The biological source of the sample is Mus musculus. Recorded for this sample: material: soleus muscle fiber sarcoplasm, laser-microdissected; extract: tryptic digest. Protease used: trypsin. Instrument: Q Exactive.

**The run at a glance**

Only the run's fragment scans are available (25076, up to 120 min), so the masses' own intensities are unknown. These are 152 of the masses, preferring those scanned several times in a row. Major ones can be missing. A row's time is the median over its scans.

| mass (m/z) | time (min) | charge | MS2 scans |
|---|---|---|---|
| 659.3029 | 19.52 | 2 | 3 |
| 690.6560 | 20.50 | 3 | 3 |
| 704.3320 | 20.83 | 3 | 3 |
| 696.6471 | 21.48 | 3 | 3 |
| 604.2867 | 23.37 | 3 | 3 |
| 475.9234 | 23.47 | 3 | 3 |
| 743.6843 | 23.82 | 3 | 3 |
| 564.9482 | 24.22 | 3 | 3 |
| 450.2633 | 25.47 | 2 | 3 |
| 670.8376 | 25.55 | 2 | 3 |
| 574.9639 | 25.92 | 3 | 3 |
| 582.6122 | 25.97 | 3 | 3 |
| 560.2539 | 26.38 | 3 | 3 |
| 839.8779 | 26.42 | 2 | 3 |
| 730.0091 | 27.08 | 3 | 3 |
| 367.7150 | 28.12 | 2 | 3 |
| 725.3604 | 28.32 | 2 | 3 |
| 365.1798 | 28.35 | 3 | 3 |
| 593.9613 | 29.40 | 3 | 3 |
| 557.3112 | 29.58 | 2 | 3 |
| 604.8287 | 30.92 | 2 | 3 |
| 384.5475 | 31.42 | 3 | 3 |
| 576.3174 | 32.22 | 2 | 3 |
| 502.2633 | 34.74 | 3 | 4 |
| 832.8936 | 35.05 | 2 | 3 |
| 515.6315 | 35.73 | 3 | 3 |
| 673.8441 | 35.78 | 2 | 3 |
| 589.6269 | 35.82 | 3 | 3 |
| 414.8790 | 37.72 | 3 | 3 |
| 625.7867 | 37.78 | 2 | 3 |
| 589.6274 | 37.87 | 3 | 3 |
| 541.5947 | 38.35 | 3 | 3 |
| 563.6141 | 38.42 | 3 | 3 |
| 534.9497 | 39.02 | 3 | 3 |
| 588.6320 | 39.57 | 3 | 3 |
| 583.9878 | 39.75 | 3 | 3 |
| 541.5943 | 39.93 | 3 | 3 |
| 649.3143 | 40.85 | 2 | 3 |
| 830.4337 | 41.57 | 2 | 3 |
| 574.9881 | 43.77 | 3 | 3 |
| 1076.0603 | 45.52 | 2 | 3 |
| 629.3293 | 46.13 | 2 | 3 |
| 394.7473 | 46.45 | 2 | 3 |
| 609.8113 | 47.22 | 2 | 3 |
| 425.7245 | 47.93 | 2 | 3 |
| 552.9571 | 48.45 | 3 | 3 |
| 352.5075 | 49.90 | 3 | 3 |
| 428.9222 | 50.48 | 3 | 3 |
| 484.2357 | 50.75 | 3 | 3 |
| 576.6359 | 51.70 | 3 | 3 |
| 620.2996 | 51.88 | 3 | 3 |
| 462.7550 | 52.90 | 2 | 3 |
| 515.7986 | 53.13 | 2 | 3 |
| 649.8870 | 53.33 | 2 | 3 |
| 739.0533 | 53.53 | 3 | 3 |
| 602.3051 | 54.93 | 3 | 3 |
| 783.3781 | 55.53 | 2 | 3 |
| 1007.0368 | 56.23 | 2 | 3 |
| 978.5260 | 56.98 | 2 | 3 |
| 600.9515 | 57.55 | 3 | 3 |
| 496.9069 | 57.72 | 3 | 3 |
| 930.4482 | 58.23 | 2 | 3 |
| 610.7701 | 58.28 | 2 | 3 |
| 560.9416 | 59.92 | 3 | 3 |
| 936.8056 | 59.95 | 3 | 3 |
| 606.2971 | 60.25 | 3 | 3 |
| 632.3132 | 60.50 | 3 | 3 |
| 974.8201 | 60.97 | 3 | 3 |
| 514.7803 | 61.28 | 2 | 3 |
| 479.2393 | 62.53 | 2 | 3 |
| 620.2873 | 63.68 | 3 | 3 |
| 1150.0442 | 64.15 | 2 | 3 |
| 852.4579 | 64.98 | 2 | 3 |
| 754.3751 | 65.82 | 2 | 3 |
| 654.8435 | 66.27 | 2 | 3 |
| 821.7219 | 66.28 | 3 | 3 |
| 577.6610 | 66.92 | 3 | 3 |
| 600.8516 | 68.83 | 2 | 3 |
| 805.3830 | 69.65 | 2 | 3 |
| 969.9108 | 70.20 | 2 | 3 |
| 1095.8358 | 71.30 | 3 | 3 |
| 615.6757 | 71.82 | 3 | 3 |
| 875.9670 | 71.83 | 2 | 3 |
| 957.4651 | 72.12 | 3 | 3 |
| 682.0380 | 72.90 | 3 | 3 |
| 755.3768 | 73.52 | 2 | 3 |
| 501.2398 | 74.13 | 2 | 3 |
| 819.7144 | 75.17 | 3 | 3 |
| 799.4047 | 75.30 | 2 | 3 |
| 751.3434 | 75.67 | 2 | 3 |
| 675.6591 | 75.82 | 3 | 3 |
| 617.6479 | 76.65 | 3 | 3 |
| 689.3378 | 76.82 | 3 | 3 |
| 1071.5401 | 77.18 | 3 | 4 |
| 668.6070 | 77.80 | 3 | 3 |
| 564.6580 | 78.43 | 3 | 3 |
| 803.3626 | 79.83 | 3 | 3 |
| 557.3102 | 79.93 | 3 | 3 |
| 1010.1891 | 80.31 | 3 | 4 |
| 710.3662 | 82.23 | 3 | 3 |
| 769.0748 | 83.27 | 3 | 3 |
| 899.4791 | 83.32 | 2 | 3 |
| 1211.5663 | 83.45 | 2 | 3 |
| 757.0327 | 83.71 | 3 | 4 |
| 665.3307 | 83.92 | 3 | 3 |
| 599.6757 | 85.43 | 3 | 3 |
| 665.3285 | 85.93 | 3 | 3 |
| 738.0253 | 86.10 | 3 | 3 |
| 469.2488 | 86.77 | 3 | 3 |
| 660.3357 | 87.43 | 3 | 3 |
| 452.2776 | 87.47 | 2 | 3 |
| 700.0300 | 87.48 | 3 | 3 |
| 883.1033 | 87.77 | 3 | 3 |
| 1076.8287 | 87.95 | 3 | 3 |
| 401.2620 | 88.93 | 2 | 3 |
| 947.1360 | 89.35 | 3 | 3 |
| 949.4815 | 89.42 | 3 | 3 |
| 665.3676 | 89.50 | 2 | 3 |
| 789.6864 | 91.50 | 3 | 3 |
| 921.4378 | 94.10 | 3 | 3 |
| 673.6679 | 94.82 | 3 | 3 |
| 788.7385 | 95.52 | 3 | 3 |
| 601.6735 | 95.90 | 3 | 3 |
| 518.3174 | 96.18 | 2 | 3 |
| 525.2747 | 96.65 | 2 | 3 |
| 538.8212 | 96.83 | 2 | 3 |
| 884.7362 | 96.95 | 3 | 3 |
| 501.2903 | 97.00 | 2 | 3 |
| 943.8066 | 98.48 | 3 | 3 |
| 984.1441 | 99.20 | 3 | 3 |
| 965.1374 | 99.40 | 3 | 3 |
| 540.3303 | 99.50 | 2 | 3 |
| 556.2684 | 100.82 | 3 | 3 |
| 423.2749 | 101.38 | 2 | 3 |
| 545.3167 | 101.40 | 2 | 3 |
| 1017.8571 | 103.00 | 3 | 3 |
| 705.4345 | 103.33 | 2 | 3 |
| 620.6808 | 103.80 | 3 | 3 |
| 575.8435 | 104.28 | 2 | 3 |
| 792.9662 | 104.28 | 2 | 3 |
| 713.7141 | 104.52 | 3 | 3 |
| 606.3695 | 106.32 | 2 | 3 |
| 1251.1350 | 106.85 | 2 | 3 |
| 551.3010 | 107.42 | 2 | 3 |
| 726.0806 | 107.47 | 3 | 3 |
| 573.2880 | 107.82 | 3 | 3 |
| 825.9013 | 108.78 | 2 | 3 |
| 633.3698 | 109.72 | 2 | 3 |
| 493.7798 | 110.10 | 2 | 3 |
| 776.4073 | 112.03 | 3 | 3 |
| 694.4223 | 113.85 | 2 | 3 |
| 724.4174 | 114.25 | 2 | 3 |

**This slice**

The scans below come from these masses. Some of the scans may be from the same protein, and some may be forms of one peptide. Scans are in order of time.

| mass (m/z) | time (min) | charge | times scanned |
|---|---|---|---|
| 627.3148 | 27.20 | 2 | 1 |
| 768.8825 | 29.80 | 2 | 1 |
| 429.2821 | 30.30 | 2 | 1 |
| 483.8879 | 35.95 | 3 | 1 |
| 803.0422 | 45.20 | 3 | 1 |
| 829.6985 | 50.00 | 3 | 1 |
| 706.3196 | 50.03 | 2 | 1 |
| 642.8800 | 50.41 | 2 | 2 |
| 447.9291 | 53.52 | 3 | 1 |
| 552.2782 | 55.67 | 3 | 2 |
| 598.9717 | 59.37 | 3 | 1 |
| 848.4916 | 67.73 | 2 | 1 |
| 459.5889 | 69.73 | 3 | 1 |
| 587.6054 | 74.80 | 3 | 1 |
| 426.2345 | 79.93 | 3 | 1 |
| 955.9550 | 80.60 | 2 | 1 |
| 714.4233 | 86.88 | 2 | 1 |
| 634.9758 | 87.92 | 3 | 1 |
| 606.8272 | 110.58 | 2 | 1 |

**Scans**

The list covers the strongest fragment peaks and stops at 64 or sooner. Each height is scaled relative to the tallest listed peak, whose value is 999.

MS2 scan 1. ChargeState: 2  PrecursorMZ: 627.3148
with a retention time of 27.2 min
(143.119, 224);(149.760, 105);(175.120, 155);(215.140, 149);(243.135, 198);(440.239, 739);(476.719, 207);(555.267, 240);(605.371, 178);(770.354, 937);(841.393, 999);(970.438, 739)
Ions assigned: 175.12 y1 +R, 440.24 y4 +GAH, 555.27 y5 +D, 770.35 y7 +SQ, 841.39 y8 +A, 970.44 y9 +E, 476.72 y9-H2O++, 143.12 a2, 215.14 internal-LE-CO, 243.14 internal-LE
Sequences that fit:
  GLLEASQDGAHR [0.99]

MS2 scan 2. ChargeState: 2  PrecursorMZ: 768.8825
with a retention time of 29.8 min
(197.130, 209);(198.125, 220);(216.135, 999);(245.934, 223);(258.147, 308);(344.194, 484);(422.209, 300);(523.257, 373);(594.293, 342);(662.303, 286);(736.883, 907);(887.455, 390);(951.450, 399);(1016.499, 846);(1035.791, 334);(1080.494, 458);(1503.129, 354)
Ions assigned: 422.21 y3 +M[+15.9949]QK, 523.26 y4 +T, 594.29 y5 +A, 951.45 y8 +DEL, 1080.49 y9 +E, 216.14 b2 +SK, 344.19 b3 +Q, 258.15 y2-NH3, 887.46 y8-CH4SO, 1016.50 y9-CH4SO, 198.13 b2-H2O, 736.88 precursor-CH4SO++
Sequences that fit:
  SKQLEDELATM[+15.9949]QK [0.99]

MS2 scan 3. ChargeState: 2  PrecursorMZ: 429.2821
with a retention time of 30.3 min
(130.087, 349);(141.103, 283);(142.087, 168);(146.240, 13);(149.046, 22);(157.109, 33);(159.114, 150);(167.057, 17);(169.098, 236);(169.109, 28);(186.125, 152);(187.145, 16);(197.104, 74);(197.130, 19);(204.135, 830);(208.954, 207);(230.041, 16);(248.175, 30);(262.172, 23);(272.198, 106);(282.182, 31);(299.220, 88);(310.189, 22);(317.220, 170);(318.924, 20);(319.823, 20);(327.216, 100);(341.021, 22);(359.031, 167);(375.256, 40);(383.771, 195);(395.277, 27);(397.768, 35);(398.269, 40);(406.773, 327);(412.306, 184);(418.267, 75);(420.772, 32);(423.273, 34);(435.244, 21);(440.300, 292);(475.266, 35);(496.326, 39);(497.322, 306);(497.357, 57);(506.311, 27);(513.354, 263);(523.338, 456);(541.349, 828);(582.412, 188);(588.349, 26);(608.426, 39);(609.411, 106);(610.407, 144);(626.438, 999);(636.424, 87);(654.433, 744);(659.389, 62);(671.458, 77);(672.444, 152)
Ions assigned: no ion series assigned
Sequences that fit: no confident match

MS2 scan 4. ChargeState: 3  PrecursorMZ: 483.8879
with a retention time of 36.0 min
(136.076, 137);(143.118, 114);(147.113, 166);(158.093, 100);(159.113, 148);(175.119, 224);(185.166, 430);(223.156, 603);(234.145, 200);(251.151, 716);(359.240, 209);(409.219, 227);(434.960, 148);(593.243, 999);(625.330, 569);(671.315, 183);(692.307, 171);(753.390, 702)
Ions assigned: 147.11 y1 +K, 234.15 y2 +S, 593.24 y5 +DDE, 692.31 y6 +V, 251.15 b2 +HI, 409.22 b4 +TG, 671.32 b6 +FD, 223.16 a2
Sequences that fit:
  HITGFDSVDDESK [0.99]

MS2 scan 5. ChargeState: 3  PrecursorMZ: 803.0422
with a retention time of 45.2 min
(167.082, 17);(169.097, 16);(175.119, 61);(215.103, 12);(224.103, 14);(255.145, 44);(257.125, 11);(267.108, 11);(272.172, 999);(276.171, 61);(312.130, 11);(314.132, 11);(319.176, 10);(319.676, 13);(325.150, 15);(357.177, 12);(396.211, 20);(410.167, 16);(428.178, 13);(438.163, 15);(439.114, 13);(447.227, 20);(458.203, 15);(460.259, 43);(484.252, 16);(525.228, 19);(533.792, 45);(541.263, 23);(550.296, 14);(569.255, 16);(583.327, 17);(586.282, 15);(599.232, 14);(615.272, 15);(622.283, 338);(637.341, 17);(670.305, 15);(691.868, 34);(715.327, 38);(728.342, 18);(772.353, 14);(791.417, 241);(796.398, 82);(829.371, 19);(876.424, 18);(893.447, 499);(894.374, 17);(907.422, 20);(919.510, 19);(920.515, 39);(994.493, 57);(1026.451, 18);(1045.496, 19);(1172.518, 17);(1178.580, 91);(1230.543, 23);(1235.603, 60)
Ions assigned: 175.12 y1 +R, 272.17 y2 +P, 484.25 y4 +PD, 796.40 y7 +PNT, 893.45 y8 +P, 447.23 y8++, 994.49 y9 +T, 541.26 y10++ +S, 1178.58 y11 +P, 1235.60 y12 +G, 215.10 b2 +VD, 586.28 b6, 715.33 b7 +E, 772.35 b8 +G, 829.37 b9 +G, 1172.52 b12 +SQQ, 255.15 y2-NH3, 876.42 y8-NH3, 569.26 b6-NH3, 1026.45 b11-H2O, 257.13 internal-QQ, 314.13 internal-TPD, 357.18 internal-NLE, 428.18 internal-NTPD, 525.23 internal-PNTPD, 622.28 internal-PPNTPD
Sequences that fit:
  VDGSNLEGGSQQGPSTPPNTPDPR [0.99]

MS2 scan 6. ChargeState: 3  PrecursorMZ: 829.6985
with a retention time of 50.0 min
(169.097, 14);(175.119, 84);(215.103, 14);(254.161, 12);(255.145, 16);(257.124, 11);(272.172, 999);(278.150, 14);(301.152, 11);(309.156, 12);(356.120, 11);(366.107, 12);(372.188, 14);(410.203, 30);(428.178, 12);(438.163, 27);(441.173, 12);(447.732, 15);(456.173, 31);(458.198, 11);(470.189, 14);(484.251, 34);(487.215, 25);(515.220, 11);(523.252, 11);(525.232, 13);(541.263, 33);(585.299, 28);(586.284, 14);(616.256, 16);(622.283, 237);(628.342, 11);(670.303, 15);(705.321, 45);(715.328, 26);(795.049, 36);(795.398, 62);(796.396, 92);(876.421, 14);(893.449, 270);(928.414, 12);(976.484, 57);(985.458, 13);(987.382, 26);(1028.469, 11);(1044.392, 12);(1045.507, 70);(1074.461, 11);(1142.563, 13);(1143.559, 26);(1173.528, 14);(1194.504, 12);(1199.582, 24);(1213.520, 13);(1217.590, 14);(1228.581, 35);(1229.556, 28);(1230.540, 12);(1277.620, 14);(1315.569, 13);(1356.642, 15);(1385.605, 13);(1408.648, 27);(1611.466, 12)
Compared with scan 5, this peptide measures about 79.97 Da heavier. The peaks in common include scan 5's b2, b6, b7, y1, y2, y4, y7 and y8. Shifted by that mass: that scan's y9 to 1074.46, y12 to 1315.57.
Ions assigned: 175.12 y1 +R, 272.17 y2 +P, 484.25 y4 +PD, 585.30 y5 +T, 796.40 y7 +PN, 893.45 y8 +P, 1074.46 y9 +T[+79.9663], 1315.57 y12 +GPS, 1194.50 y23++, 215.10 b2 +VD, 586.28 b6, 715.33 b7 +E, 254.16 y2-H2O, 255.15 y2-NH3, 876.42 y8-NH3, 976.48 y9-H3PO4, 1217.59 y12-H3PO4, 456.17 b5-NH3, 257.12 internal-QQ, 309.16 internal-PPN, 366.11 internal-PST[+79.9663], 372.19 internal-GSNL, 410.20 internal-PPNT, 428.18 internal-NTPD, 525.23 internal-PNTPD, 622.28 internal-PPNTPD
Sequences that fit:
  VDGSNLEGGSQQGPST[+79.9663]PPNTPDPR [0.95]

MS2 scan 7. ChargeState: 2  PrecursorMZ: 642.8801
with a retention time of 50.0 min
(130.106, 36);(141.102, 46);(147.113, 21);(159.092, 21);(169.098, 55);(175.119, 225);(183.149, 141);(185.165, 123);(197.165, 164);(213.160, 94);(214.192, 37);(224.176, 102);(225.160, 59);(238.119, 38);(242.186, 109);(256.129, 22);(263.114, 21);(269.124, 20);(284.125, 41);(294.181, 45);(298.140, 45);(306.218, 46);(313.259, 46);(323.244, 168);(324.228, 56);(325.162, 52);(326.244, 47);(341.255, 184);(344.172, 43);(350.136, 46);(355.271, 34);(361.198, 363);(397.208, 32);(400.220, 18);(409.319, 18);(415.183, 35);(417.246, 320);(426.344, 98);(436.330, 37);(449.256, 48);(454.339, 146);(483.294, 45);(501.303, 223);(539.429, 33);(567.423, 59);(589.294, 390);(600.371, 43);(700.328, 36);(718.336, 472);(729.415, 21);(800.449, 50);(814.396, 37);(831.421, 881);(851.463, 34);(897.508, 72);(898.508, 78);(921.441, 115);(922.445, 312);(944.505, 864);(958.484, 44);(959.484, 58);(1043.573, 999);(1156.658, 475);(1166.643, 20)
Ions assigned: 175.12 y1 +R, 417.25 y3 +LE, 589.29 y5 +GD, 718.34 y6 +E, 831.42 y7 +I, 944.51 y8 +I, 1043.57 y9 +V, 1156.66 y10 +L, 242.19 b2 +KL, 341.26 b3 +V, 454.34 b4 +I, 567.42 b5 +I, 400.22 y3-NH3, 700.33 y6-H2O, 814.40 y7-NH3, 224.18 b2-H2O, 225.16 b2-NH3, 323.24 b3-H2O, 324.23 b3-NH3, 436.33 b4-H2O, 214.19 a2, 313.26 a3, 426.34 a4, 539.43 a5, 185.17 internal-LV-CO, 213.16 internal-LV, 326.24 internal-LVI, 415.18 internal-IEGD
Sequences that fit:
  KLVIIEGDLER [0.99]

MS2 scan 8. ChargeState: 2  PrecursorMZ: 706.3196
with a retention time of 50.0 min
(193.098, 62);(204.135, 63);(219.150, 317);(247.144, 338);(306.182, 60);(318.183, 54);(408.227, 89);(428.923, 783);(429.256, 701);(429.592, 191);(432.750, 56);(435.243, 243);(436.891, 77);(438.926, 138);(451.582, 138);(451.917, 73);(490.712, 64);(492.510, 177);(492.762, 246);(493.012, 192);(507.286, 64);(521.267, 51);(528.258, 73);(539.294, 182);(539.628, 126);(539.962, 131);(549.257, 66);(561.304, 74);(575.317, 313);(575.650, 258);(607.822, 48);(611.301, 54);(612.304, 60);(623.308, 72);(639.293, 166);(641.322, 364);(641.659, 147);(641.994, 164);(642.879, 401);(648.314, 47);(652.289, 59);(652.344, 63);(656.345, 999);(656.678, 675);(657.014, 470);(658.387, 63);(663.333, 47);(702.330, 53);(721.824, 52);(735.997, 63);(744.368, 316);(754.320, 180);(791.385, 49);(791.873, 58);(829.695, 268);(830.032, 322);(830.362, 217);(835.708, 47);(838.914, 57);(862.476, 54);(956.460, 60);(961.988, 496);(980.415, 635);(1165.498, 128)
Ions assigned: 204.14 y2 +GK, 408.23 y4 +GF, 639.29 y6 +C[+57.0215]A, 754.32 y7 +D, 980.42 y9 +PE, 490.71 y9++, 1165.50 y11 +AN, 247.14 b2 +VF, 318.18 b3 +A, 219.15 a2
Sequences that fit:
  VFANPEDC[+57.0215]AGFGK [0.99]

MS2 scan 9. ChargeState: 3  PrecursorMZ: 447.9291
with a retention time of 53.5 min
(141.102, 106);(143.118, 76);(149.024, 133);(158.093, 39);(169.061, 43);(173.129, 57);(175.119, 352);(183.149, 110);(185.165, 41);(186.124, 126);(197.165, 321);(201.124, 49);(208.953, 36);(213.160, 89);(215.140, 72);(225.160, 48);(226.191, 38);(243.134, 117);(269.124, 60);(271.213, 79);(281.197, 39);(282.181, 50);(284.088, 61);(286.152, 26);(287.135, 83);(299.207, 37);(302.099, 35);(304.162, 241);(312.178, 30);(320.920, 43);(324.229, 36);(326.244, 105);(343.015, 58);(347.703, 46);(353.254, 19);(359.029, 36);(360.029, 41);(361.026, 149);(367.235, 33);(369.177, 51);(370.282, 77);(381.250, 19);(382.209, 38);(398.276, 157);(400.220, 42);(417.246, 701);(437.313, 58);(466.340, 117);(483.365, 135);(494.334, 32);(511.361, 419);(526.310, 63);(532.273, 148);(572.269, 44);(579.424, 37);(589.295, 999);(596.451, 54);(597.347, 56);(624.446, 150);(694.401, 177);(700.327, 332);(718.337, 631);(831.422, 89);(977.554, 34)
Against scan 7, this peptide measures about 57.02 Da heavier. Shared peaks include that scan's y1, y3, y5, y6 and y7. Moved by the same mass: that scan's b2 to 299.21, b3 to 398.28, b4 to 511.36, b5 to 624.45.
Ions assigned: 175.12 y1 +R, 304.16 y2 +E, 417.25 y3 +L, 532.27 y4 +D, 589.30 y5 +G, 718.34 y6 +E, 831.42 y7 +I, 186.12 b1 +[+57.0215]-K, 299.21 b2 +L, 398.28 b3 +V, 511.36 b4 +I, 624.45 b5 +I, 158.09 y1-NH3, 286.15 y2-H2O, 287.14 y2-NH3, 400.22 y3-NH3, 572.27 y5-NH3, 700.33 y6-H2O, 281.20 b2-H2O, 282.18 b2-NH3, 141.10 b2-H2O++, 381.25 b3-NH3, 494.33 b4-NH3, 271.21 a2, 370.28 a3, 483.37 a4, 596.45 a5, 185.17 internal-LV-CO, 213.16 internal-LV, 215.14 internal-IE-CO, 243.13 internal-IE, 284.09 internal-EGD-H2O, 302.10 internal-EGD, 326.24 internal-LVI
Sequences that fit:
  [+57.0215]-KLVIIEGDLER [0.85]

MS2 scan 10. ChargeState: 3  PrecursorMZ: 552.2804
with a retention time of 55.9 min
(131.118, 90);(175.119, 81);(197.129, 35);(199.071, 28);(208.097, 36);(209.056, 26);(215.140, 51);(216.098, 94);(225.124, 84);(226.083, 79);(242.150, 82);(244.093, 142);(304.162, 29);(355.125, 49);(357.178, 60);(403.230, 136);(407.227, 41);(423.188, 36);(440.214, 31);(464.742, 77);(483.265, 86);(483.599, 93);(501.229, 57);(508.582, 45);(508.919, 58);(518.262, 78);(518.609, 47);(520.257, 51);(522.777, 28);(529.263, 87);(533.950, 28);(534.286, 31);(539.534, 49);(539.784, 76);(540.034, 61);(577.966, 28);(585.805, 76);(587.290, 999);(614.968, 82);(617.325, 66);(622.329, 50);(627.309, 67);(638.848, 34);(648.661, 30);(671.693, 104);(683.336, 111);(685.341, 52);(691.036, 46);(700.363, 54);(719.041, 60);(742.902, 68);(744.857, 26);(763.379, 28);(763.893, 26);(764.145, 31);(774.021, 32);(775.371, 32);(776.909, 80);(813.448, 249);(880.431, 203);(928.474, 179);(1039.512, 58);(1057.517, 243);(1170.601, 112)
Ions assigned: 175.12 y1 +R, 403.23 y3 +ID, 518.26 y4 +D, 587.29 y5 +S[-18.0106], 423.19 y7++ +EE, 763.89 y13++, 242.15 b2 +QL, 501.23 y4-NH3, 225.12 b2-NH3
Sequences that fit:
  QLIDNILEES[-18.0106]DIDR [0.75]
  QLIDNILEESD[-18.0106]IDR [0.10]

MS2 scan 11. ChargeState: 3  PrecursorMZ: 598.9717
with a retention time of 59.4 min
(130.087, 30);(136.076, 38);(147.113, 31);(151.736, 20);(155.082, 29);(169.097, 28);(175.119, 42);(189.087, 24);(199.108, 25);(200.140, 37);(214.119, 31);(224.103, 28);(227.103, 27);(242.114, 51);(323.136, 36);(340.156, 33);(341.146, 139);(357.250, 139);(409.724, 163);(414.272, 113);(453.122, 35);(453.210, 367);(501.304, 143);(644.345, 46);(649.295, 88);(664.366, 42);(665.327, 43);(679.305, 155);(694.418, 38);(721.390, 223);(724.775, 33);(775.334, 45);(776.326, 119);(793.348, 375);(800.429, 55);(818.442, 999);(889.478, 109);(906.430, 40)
Ions assigned: 147.11 y1 +K, 357.25 y3 +PL, 414.27 y4 +G, 501.30 y5 +S, 664.37 y6 +Y, 721.39 y7 +G, 818.44 y8 +P, 409.72 y8++, 889.48 y9 +A, 242.11 b2 +[+57.0215]-SP, 453.21 b4 +PN, 679.31 b6 +PE, 793.35 b7 +N, 906.43 b8 +I, 130.09 y1-NH3, 800.43 y8-H2O, 224.10 b2-H2O, 775.33 b7-H2O, 776.33 b7-NH3, 214.12 a2, 155.08 internal-PG, 169.10 internal-AP, 199.11 internal-PE-CO, 227.10 internal-PE, 323.14 internal-NPE-H2O, 341.15 internal-NPE, 649.30 internal-PPNPEN, 665.33 internal-PNPENI, 136.08 immonium Y
Sequences that fit:
  [+57.0215]-SPPNPENIAPGYSGPLK [0.75]

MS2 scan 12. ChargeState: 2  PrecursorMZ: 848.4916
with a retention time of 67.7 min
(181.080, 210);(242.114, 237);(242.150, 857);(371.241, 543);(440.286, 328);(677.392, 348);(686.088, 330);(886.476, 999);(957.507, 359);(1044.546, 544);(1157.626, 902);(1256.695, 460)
Ions assigned: 371.24 y3 +PVR, 886.48 y9, 957.51 y10 +A, 1044.55 y11 +S, 1157.63 y12 +L, 1256.70 y13 +V, 242.15 b2 +IQ, 440.29 b4 +VV
Sequences that fit:
  IQVVVLSASGANSVPVR [0.90]

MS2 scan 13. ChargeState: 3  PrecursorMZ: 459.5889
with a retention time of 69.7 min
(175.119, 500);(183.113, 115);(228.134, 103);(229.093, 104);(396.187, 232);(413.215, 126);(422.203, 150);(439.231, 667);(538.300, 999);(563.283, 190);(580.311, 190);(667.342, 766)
Ions assigned: 175.12 y1 +R, 439.23 y3 +TY, 538.30 y4 +V, 667.34 y5 +E, 229.09 b2 +NN, 413.22 b4 +IA, 422.20 y3-NH3, 396.19 b4-NH3, 580.31 b6-NH3, 228.13 internal-NI
Sequences that fit:
  NNIALALEVTYR [0.99]

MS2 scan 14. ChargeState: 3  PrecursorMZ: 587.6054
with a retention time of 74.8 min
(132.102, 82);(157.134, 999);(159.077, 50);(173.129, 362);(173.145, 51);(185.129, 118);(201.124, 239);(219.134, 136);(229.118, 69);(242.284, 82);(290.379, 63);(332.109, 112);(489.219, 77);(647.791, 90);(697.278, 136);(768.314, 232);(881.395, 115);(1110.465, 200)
Ions assigned: 132.10 y1 +I, 219.13 y2 +S, 185.13 b2 +AI, 881.40 b8, 201.12 y2-H2O, 157.13 a2, 229.12 internal-LD, 332.11 internal-SDE
Sequences that fit:
  AISDELDHALNDM[+15.9949]TSI [0.90]

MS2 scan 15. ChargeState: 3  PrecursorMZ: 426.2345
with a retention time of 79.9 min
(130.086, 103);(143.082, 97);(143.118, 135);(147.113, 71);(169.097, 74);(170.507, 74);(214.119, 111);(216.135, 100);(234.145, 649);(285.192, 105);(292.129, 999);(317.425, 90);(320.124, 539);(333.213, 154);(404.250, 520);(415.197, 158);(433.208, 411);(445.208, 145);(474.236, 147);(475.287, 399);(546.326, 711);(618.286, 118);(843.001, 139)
Ions assigned: 147.11 y1 +K, 234.15 y2 +S, 333.21 y3 +V, 404.25 y4 +A, 475.29 y5 +A, 546.33 y6 +A, 320.12 b2 +[+57.0215]-DF, 433.21 b3 +L, 618.29 b6 +AGG, 130.09 y1-NH3, 216.14 y2-H2O, 415.20 b3-H2O, 292.13 a2, 143.08 internal-AA, 214.12 internal-AAA
Sequences that fit:
  [+57.0215]-DFLAGGIAAAVSK [0.70]

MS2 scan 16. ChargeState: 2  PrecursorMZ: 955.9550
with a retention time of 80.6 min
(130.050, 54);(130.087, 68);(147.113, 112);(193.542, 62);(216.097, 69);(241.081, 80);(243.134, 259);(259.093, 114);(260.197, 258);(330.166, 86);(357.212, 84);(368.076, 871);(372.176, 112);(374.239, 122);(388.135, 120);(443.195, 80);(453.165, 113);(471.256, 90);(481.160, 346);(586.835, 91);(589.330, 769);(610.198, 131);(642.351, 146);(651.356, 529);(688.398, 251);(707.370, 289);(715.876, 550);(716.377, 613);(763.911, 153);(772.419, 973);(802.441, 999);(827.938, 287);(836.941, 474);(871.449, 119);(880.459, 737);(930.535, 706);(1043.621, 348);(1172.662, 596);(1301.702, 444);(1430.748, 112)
Ions assigned: 147.11 y1 +K, 260.20 y2 +L, 374.24 y3 +N, 589.33 y5 +TN, 688.40 y6 +V, 802.44 y7 +N, 930.54 y8 +K, 1043.62 y9 +L, 1172.66 y10 +E, 586.84 y10++, 1301.70 y11 +E, 651.36 y11++, 1430.75 y12 +E, 715.88 y12++, 772.42 y13++ +L, 836.94 y14++ +E, 880.46 y15++ +S, 368.08 b3 +C[+47.9847]SE, 481.16 b4 +L, 610.20 b5 +E, 130.09 y1-NH3, 357.21 y3-NH3, 471.26 y4-NH3, 642.35 y11-H2O++, 707.37 y12-NH3++, 763.91 y13-NH3++, 827.94 y14-H2O++, 871.45 y15-H2O++, 453.17 a4, 216.10 internal-TN, 241.08 internal-EE-H2O, 243.13 internal-EL, 259.09 internal-EE, 330.17 internal-SEL, 372.18 internal-ELE, 388.14 internal-EEE, 716.38 y12++ isotope
Sequences that fit:
  C[+47.9847]SELEEELKNVTNNLK [0.90]

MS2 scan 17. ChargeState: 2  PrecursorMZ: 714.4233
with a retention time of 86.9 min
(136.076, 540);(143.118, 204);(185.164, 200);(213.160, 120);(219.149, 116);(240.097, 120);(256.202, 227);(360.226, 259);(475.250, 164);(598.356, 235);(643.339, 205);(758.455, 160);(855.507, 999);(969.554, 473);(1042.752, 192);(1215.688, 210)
Ions assigned: 758.46 y6, 855.51 y7 +P, 969.55 y8 +N, 1215.69 y10 +FV, 213.16 b2 +LV, 360.23 b3 +F, 185.16 a2, 136.08 immonium Y
Sequences that fit:
  LVFVNPPYLLPR [0.90]

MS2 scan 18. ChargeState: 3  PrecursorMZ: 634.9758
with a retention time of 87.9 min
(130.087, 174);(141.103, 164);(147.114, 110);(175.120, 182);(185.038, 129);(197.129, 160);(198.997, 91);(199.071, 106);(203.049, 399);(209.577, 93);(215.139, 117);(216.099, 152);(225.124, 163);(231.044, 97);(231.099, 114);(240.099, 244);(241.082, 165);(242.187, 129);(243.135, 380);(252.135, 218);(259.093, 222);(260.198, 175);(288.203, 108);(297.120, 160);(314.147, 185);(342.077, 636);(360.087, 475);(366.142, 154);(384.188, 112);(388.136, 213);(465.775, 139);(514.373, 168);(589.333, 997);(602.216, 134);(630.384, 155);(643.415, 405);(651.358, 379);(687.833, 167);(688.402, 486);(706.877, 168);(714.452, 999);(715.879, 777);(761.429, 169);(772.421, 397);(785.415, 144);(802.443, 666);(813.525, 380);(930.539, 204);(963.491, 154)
Relative to scan 16, this peptide measures about 7.99 Da lighter. The peaks in common include that scan's y2, y5, y6, y7, y8, y11++, y12++ and y13++. Moved by the same mass: scan 16's b3 to 360.09, b5 to 602.22.
Ions assigned: 147.11 y1 +K, 260.20 y2 +L, 589.33 y5 +TNN, 688.40 y6 +V, 802.44 y7 +N, 930.54 y8 +K, 465.78 y8++, 651.36 y11++ +EEL, 715.88 y12++ +E, 772.42 y13++ +L, 231.04 b2 +C[+39.9949]S, 360.09 b3 +E, 602.22 b5 +LE, 130.09 y1-NH3, 242.19 y2-H2O, 785.42 y7-NH3, 706.88 y12-H2O++, 342.08 b3-H2O, 203.05 a2, 215.14 internal-EL-CO, 216.10 internal-TN, 225.12 internal-EL-H2O, 231.10 internal-EE-CO, 241.08 internal-EE-H2O, 243.14 internal-EL, 259.09 internal-EE, 388.14 internal-EEE
Sequences that fit:
  C[+39.9949]SELEEELKNVTNNLK [0.75]

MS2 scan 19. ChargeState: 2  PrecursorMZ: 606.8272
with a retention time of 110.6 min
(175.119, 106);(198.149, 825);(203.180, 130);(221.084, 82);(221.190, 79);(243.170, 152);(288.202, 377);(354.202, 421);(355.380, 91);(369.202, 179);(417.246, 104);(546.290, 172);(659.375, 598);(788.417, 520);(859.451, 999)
Ions assigned: 175.12 y1 +R, 288.20 y2 +L, 417.25 y3 +E, 546.29 y4 +E, 659.38 y5 +L, 788.42 y6 +E
Sequences that fit:
  DLPVELEELR [0.99]

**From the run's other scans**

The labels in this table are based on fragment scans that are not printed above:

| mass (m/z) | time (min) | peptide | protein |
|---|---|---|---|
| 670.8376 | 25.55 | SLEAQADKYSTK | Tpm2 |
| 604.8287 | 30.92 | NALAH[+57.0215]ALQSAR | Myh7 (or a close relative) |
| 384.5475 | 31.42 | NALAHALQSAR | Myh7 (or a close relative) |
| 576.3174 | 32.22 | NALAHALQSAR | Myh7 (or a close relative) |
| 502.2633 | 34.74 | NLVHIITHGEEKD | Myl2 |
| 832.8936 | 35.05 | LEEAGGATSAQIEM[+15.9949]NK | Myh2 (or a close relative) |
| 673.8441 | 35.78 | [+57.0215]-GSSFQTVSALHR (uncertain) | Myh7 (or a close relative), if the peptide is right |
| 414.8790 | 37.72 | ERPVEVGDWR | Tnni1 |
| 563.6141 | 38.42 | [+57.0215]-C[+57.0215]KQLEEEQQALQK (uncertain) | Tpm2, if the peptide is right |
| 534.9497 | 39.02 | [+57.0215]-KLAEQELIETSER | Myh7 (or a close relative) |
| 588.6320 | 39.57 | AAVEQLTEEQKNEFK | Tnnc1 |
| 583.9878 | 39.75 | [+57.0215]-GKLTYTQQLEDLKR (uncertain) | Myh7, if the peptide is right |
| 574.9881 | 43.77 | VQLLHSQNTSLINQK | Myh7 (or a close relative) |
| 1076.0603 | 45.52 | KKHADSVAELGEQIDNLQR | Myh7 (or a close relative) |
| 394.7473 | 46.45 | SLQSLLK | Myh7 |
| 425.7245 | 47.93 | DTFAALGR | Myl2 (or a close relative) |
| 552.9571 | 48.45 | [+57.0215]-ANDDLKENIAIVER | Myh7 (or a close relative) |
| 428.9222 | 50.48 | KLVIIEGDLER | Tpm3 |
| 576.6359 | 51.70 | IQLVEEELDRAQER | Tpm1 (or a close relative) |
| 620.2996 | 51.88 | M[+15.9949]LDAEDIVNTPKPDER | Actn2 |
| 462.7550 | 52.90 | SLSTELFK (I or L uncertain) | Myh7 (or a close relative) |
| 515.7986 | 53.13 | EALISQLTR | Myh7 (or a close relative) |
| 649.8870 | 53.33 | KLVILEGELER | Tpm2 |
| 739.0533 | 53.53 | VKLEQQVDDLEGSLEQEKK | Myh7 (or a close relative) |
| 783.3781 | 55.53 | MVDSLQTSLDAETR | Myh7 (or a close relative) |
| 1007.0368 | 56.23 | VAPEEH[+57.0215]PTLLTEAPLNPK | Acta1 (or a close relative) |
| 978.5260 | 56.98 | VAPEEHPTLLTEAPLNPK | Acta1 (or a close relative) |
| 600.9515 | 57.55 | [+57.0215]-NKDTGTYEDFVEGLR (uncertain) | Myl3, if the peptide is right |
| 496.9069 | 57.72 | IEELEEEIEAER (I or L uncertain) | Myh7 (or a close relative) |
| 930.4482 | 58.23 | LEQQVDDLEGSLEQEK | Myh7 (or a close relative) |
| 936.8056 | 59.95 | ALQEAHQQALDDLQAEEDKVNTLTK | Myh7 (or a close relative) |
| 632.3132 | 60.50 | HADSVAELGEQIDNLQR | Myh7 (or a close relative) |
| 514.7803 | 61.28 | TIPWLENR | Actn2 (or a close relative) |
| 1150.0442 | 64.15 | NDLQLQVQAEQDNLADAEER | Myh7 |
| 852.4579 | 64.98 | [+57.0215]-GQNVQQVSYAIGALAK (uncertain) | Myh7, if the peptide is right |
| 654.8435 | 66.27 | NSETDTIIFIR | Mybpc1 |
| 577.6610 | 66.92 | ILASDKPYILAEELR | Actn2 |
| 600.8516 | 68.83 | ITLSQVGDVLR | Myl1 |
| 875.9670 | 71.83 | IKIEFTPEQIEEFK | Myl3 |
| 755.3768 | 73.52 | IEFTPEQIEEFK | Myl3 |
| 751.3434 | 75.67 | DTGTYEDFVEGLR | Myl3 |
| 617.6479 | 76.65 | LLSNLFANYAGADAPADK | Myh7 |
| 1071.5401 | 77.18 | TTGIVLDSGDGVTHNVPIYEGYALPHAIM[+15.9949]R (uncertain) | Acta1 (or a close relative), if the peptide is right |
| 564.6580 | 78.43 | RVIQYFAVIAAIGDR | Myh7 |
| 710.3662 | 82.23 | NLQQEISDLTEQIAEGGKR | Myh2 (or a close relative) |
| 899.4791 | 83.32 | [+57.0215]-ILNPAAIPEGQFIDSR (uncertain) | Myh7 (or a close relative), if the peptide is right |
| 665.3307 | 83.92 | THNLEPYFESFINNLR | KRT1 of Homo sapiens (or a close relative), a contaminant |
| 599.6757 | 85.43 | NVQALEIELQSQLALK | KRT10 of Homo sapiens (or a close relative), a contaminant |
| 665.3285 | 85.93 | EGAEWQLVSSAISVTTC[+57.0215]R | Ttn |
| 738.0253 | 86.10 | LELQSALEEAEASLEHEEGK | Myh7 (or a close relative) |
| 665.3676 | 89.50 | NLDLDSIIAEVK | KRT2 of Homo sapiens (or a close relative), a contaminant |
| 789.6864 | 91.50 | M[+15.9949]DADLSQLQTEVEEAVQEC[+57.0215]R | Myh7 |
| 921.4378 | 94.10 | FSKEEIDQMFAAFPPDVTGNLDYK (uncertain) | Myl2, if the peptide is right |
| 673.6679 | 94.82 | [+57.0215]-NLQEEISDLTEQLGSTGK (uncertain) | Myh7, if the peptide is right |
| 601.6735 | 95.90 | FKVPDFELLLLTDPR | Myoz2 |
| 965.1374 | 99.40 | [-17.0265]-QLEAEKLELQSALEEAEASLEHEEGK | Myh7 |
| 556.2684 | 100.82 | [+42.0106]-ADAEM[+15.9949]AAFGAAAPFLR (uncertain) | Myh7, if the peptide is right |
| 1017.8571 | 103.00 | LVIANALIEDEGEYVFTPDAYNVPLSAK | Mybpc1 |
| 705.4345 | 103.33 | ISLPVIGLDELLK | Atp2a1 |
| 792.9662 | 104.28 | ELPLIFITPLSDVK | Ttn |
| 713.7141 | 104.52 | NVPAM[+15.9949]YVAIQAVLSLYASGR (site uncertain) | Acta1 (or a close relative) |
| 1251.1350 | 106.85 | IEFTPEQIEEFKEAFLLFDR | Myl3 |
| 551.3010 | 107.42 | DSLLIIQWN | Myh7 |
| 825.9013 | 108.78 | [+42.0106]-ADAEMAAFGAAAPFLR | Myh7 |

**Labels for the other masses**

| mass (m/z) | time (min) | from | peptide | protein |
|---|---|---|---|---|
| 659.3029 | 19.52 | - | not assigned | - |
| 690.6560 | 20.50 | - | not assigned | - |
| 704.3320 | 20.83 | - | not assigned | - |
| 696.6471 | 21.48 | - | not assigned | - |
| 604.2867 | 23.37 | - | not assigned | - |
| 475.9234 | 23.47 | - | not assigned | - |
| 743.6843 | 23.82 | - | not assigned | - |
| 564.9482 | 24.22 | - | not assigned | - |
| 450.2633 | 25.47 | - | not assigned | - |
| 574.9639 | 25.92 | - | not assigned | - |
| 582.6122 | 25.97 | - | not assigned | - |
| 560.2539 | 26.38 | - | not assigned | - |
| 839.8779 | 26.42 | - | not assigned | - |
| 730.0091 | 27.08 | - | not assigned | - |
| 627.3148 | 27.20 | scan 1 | GLLEASQDGAHR | Hhatl |
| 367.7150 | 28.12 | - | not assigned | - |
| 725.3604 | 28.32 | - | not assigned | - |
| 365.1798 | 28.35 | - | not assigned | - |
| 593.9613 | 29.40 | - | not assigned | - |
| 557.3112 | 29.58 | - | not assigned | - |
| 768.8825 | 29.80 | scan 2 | SKQLEDELATM[+15.9949]QK | Tpm3 |
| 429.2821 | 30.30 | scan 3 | not assigned | - |
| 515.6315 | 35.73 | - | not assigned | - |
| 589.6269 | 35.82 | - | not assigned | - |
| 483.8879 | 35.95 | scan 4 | HITGFDSVDDESK | Ampd1 |
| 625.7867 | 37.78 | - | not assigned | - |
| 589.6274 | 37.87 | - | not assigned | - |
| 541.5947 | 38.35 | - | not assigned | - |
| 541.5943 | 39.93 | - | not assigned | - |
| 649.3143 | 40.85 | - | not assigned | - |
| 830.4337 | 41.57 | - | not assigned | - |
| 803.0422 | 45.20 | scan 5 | VDGSNLEGGSQQGPSTPPNTPDPR | Myoz2 |
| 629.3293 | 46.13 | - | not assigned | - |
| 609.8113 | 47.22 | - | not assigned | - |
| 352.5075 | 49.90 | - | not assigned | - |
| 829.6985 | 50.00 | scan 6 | VDGSNLEGGSQQGPST[+79.9663]PPNTPDPR | Myoz2 |
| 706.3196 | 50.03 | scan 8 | VFANPEDC[+57.0215]AGFGK | Mgst1 |
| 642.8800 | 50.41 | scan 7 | KLVIIEGDLER | Tpm3 |
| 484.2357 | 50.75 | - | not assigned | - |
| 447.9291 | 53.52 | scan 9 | [+57.0215]-KLVIIEGDLER | Tpm3 |
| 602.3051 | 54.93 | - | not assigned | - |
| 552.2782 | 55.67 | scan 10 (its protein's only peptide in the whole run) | QLIDNILEES[-18.0106]DIDR (site uncertain) | Cib1 (rests on one peptide) |
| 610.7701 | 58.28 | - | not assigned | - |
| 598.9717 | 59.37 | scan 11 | [+57.0215]-SPPNPENIAPGYSGPLK (uncertain) | Myoz2, if the peptide is right |
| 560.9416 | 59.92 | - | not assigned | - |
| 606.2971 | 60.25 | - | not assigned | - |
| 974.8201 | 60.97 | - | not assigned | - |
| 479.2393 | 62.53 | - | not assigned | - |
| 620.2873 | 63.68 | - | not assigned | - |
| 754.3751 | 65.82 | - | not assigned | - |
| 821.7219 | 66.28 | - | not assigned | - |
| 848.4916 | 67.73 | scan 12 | IQVVVLSASGANSVPVR | Hspg2 |
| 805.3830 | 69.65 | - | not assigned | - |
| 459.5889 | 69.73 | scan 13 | NNIALALEVTYR | Atp5pb |
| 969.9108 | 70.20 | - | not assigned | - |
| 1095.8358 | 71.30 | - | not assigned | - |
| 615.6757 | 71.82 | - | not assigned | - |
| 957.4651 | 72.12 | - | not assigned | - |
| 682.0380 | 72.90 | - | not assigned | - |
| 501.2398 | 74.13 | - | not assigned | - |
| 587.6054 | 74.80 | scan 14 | AISDELDHALNDM[+15.9949]TSI | Tpm3 |
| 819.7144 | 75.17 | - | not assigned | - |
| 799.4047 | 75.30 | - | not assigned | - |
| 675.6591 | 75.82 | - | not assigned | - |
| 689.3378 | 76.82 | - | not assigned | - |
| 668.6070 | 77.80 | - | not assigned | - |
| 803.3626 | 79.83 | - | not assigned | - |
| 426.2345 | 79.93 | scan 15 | [+57.0215]-DFLAGGIAAAVSK (uncertain) | Slc25a4, if the peptide is right |
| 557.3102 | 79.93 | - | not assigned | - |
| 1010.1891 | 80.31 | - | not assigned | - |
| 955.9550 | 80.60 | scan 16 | C[+47.9847]SELEEELKNVTNNLK | Tpm3 |
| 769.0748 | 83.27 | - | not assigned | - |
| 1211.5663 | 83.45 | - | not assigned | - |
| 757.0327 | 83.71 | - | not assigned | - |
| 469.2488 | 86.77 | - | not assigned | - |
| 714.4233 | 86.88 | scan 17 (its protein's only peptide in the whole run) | LVFVNPPYLLPR | Cand2 (rests on one peptide) |
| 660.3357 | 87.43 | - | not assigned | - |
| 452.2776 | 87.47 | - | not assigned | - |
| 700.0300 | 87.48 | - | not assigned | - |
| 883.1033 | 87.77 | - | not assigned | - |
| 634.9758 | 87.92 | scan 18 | C[+39.9949]SELEEELKNVTNNLK (uncertain) | Tpm3, if the peptide is right |
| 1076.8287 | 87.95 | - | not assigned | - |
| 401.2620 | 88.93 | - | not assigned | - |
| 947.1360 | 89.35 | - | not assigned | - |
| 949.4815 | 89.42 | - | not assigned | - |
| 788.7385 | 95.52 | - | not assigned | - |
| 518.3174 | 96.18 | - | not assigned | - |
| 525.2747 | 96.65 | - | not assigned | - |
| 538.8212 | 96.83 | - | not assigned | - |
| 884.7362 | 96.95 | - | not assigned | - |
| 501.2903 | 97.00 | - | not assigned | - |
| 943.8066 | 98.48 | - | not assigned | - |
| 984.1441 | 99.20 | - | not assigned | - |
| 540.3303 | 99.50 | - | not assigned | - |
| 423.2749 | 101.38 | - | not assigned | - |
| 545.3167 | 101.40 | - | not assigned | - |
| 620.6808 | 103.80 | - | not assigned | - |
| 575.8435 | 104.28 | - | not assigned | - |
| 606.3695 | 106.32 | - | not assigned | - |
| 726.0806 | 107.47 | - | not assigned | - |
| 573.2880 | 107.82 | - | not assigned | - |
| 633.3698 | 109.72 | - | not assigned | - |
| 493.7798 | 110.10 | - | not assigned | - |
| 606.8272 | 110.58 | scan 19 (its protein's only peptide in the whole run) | DLPVELEELR | Kdm5d (rests on one peptide) |
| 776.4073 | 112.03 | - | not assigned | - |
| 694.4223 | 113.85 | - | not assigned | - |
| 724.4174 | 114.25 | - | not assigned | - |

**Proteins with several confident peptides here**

- Scans 2, 7, 9, 14 and 16: 4 peptides of Tropomyosin alpha-3 chain (Tpm3, P21107). These scans cover residues 37-49, 169-179, 191-206 and 270-285 of its 285 residues. Scan 18 may belong here too.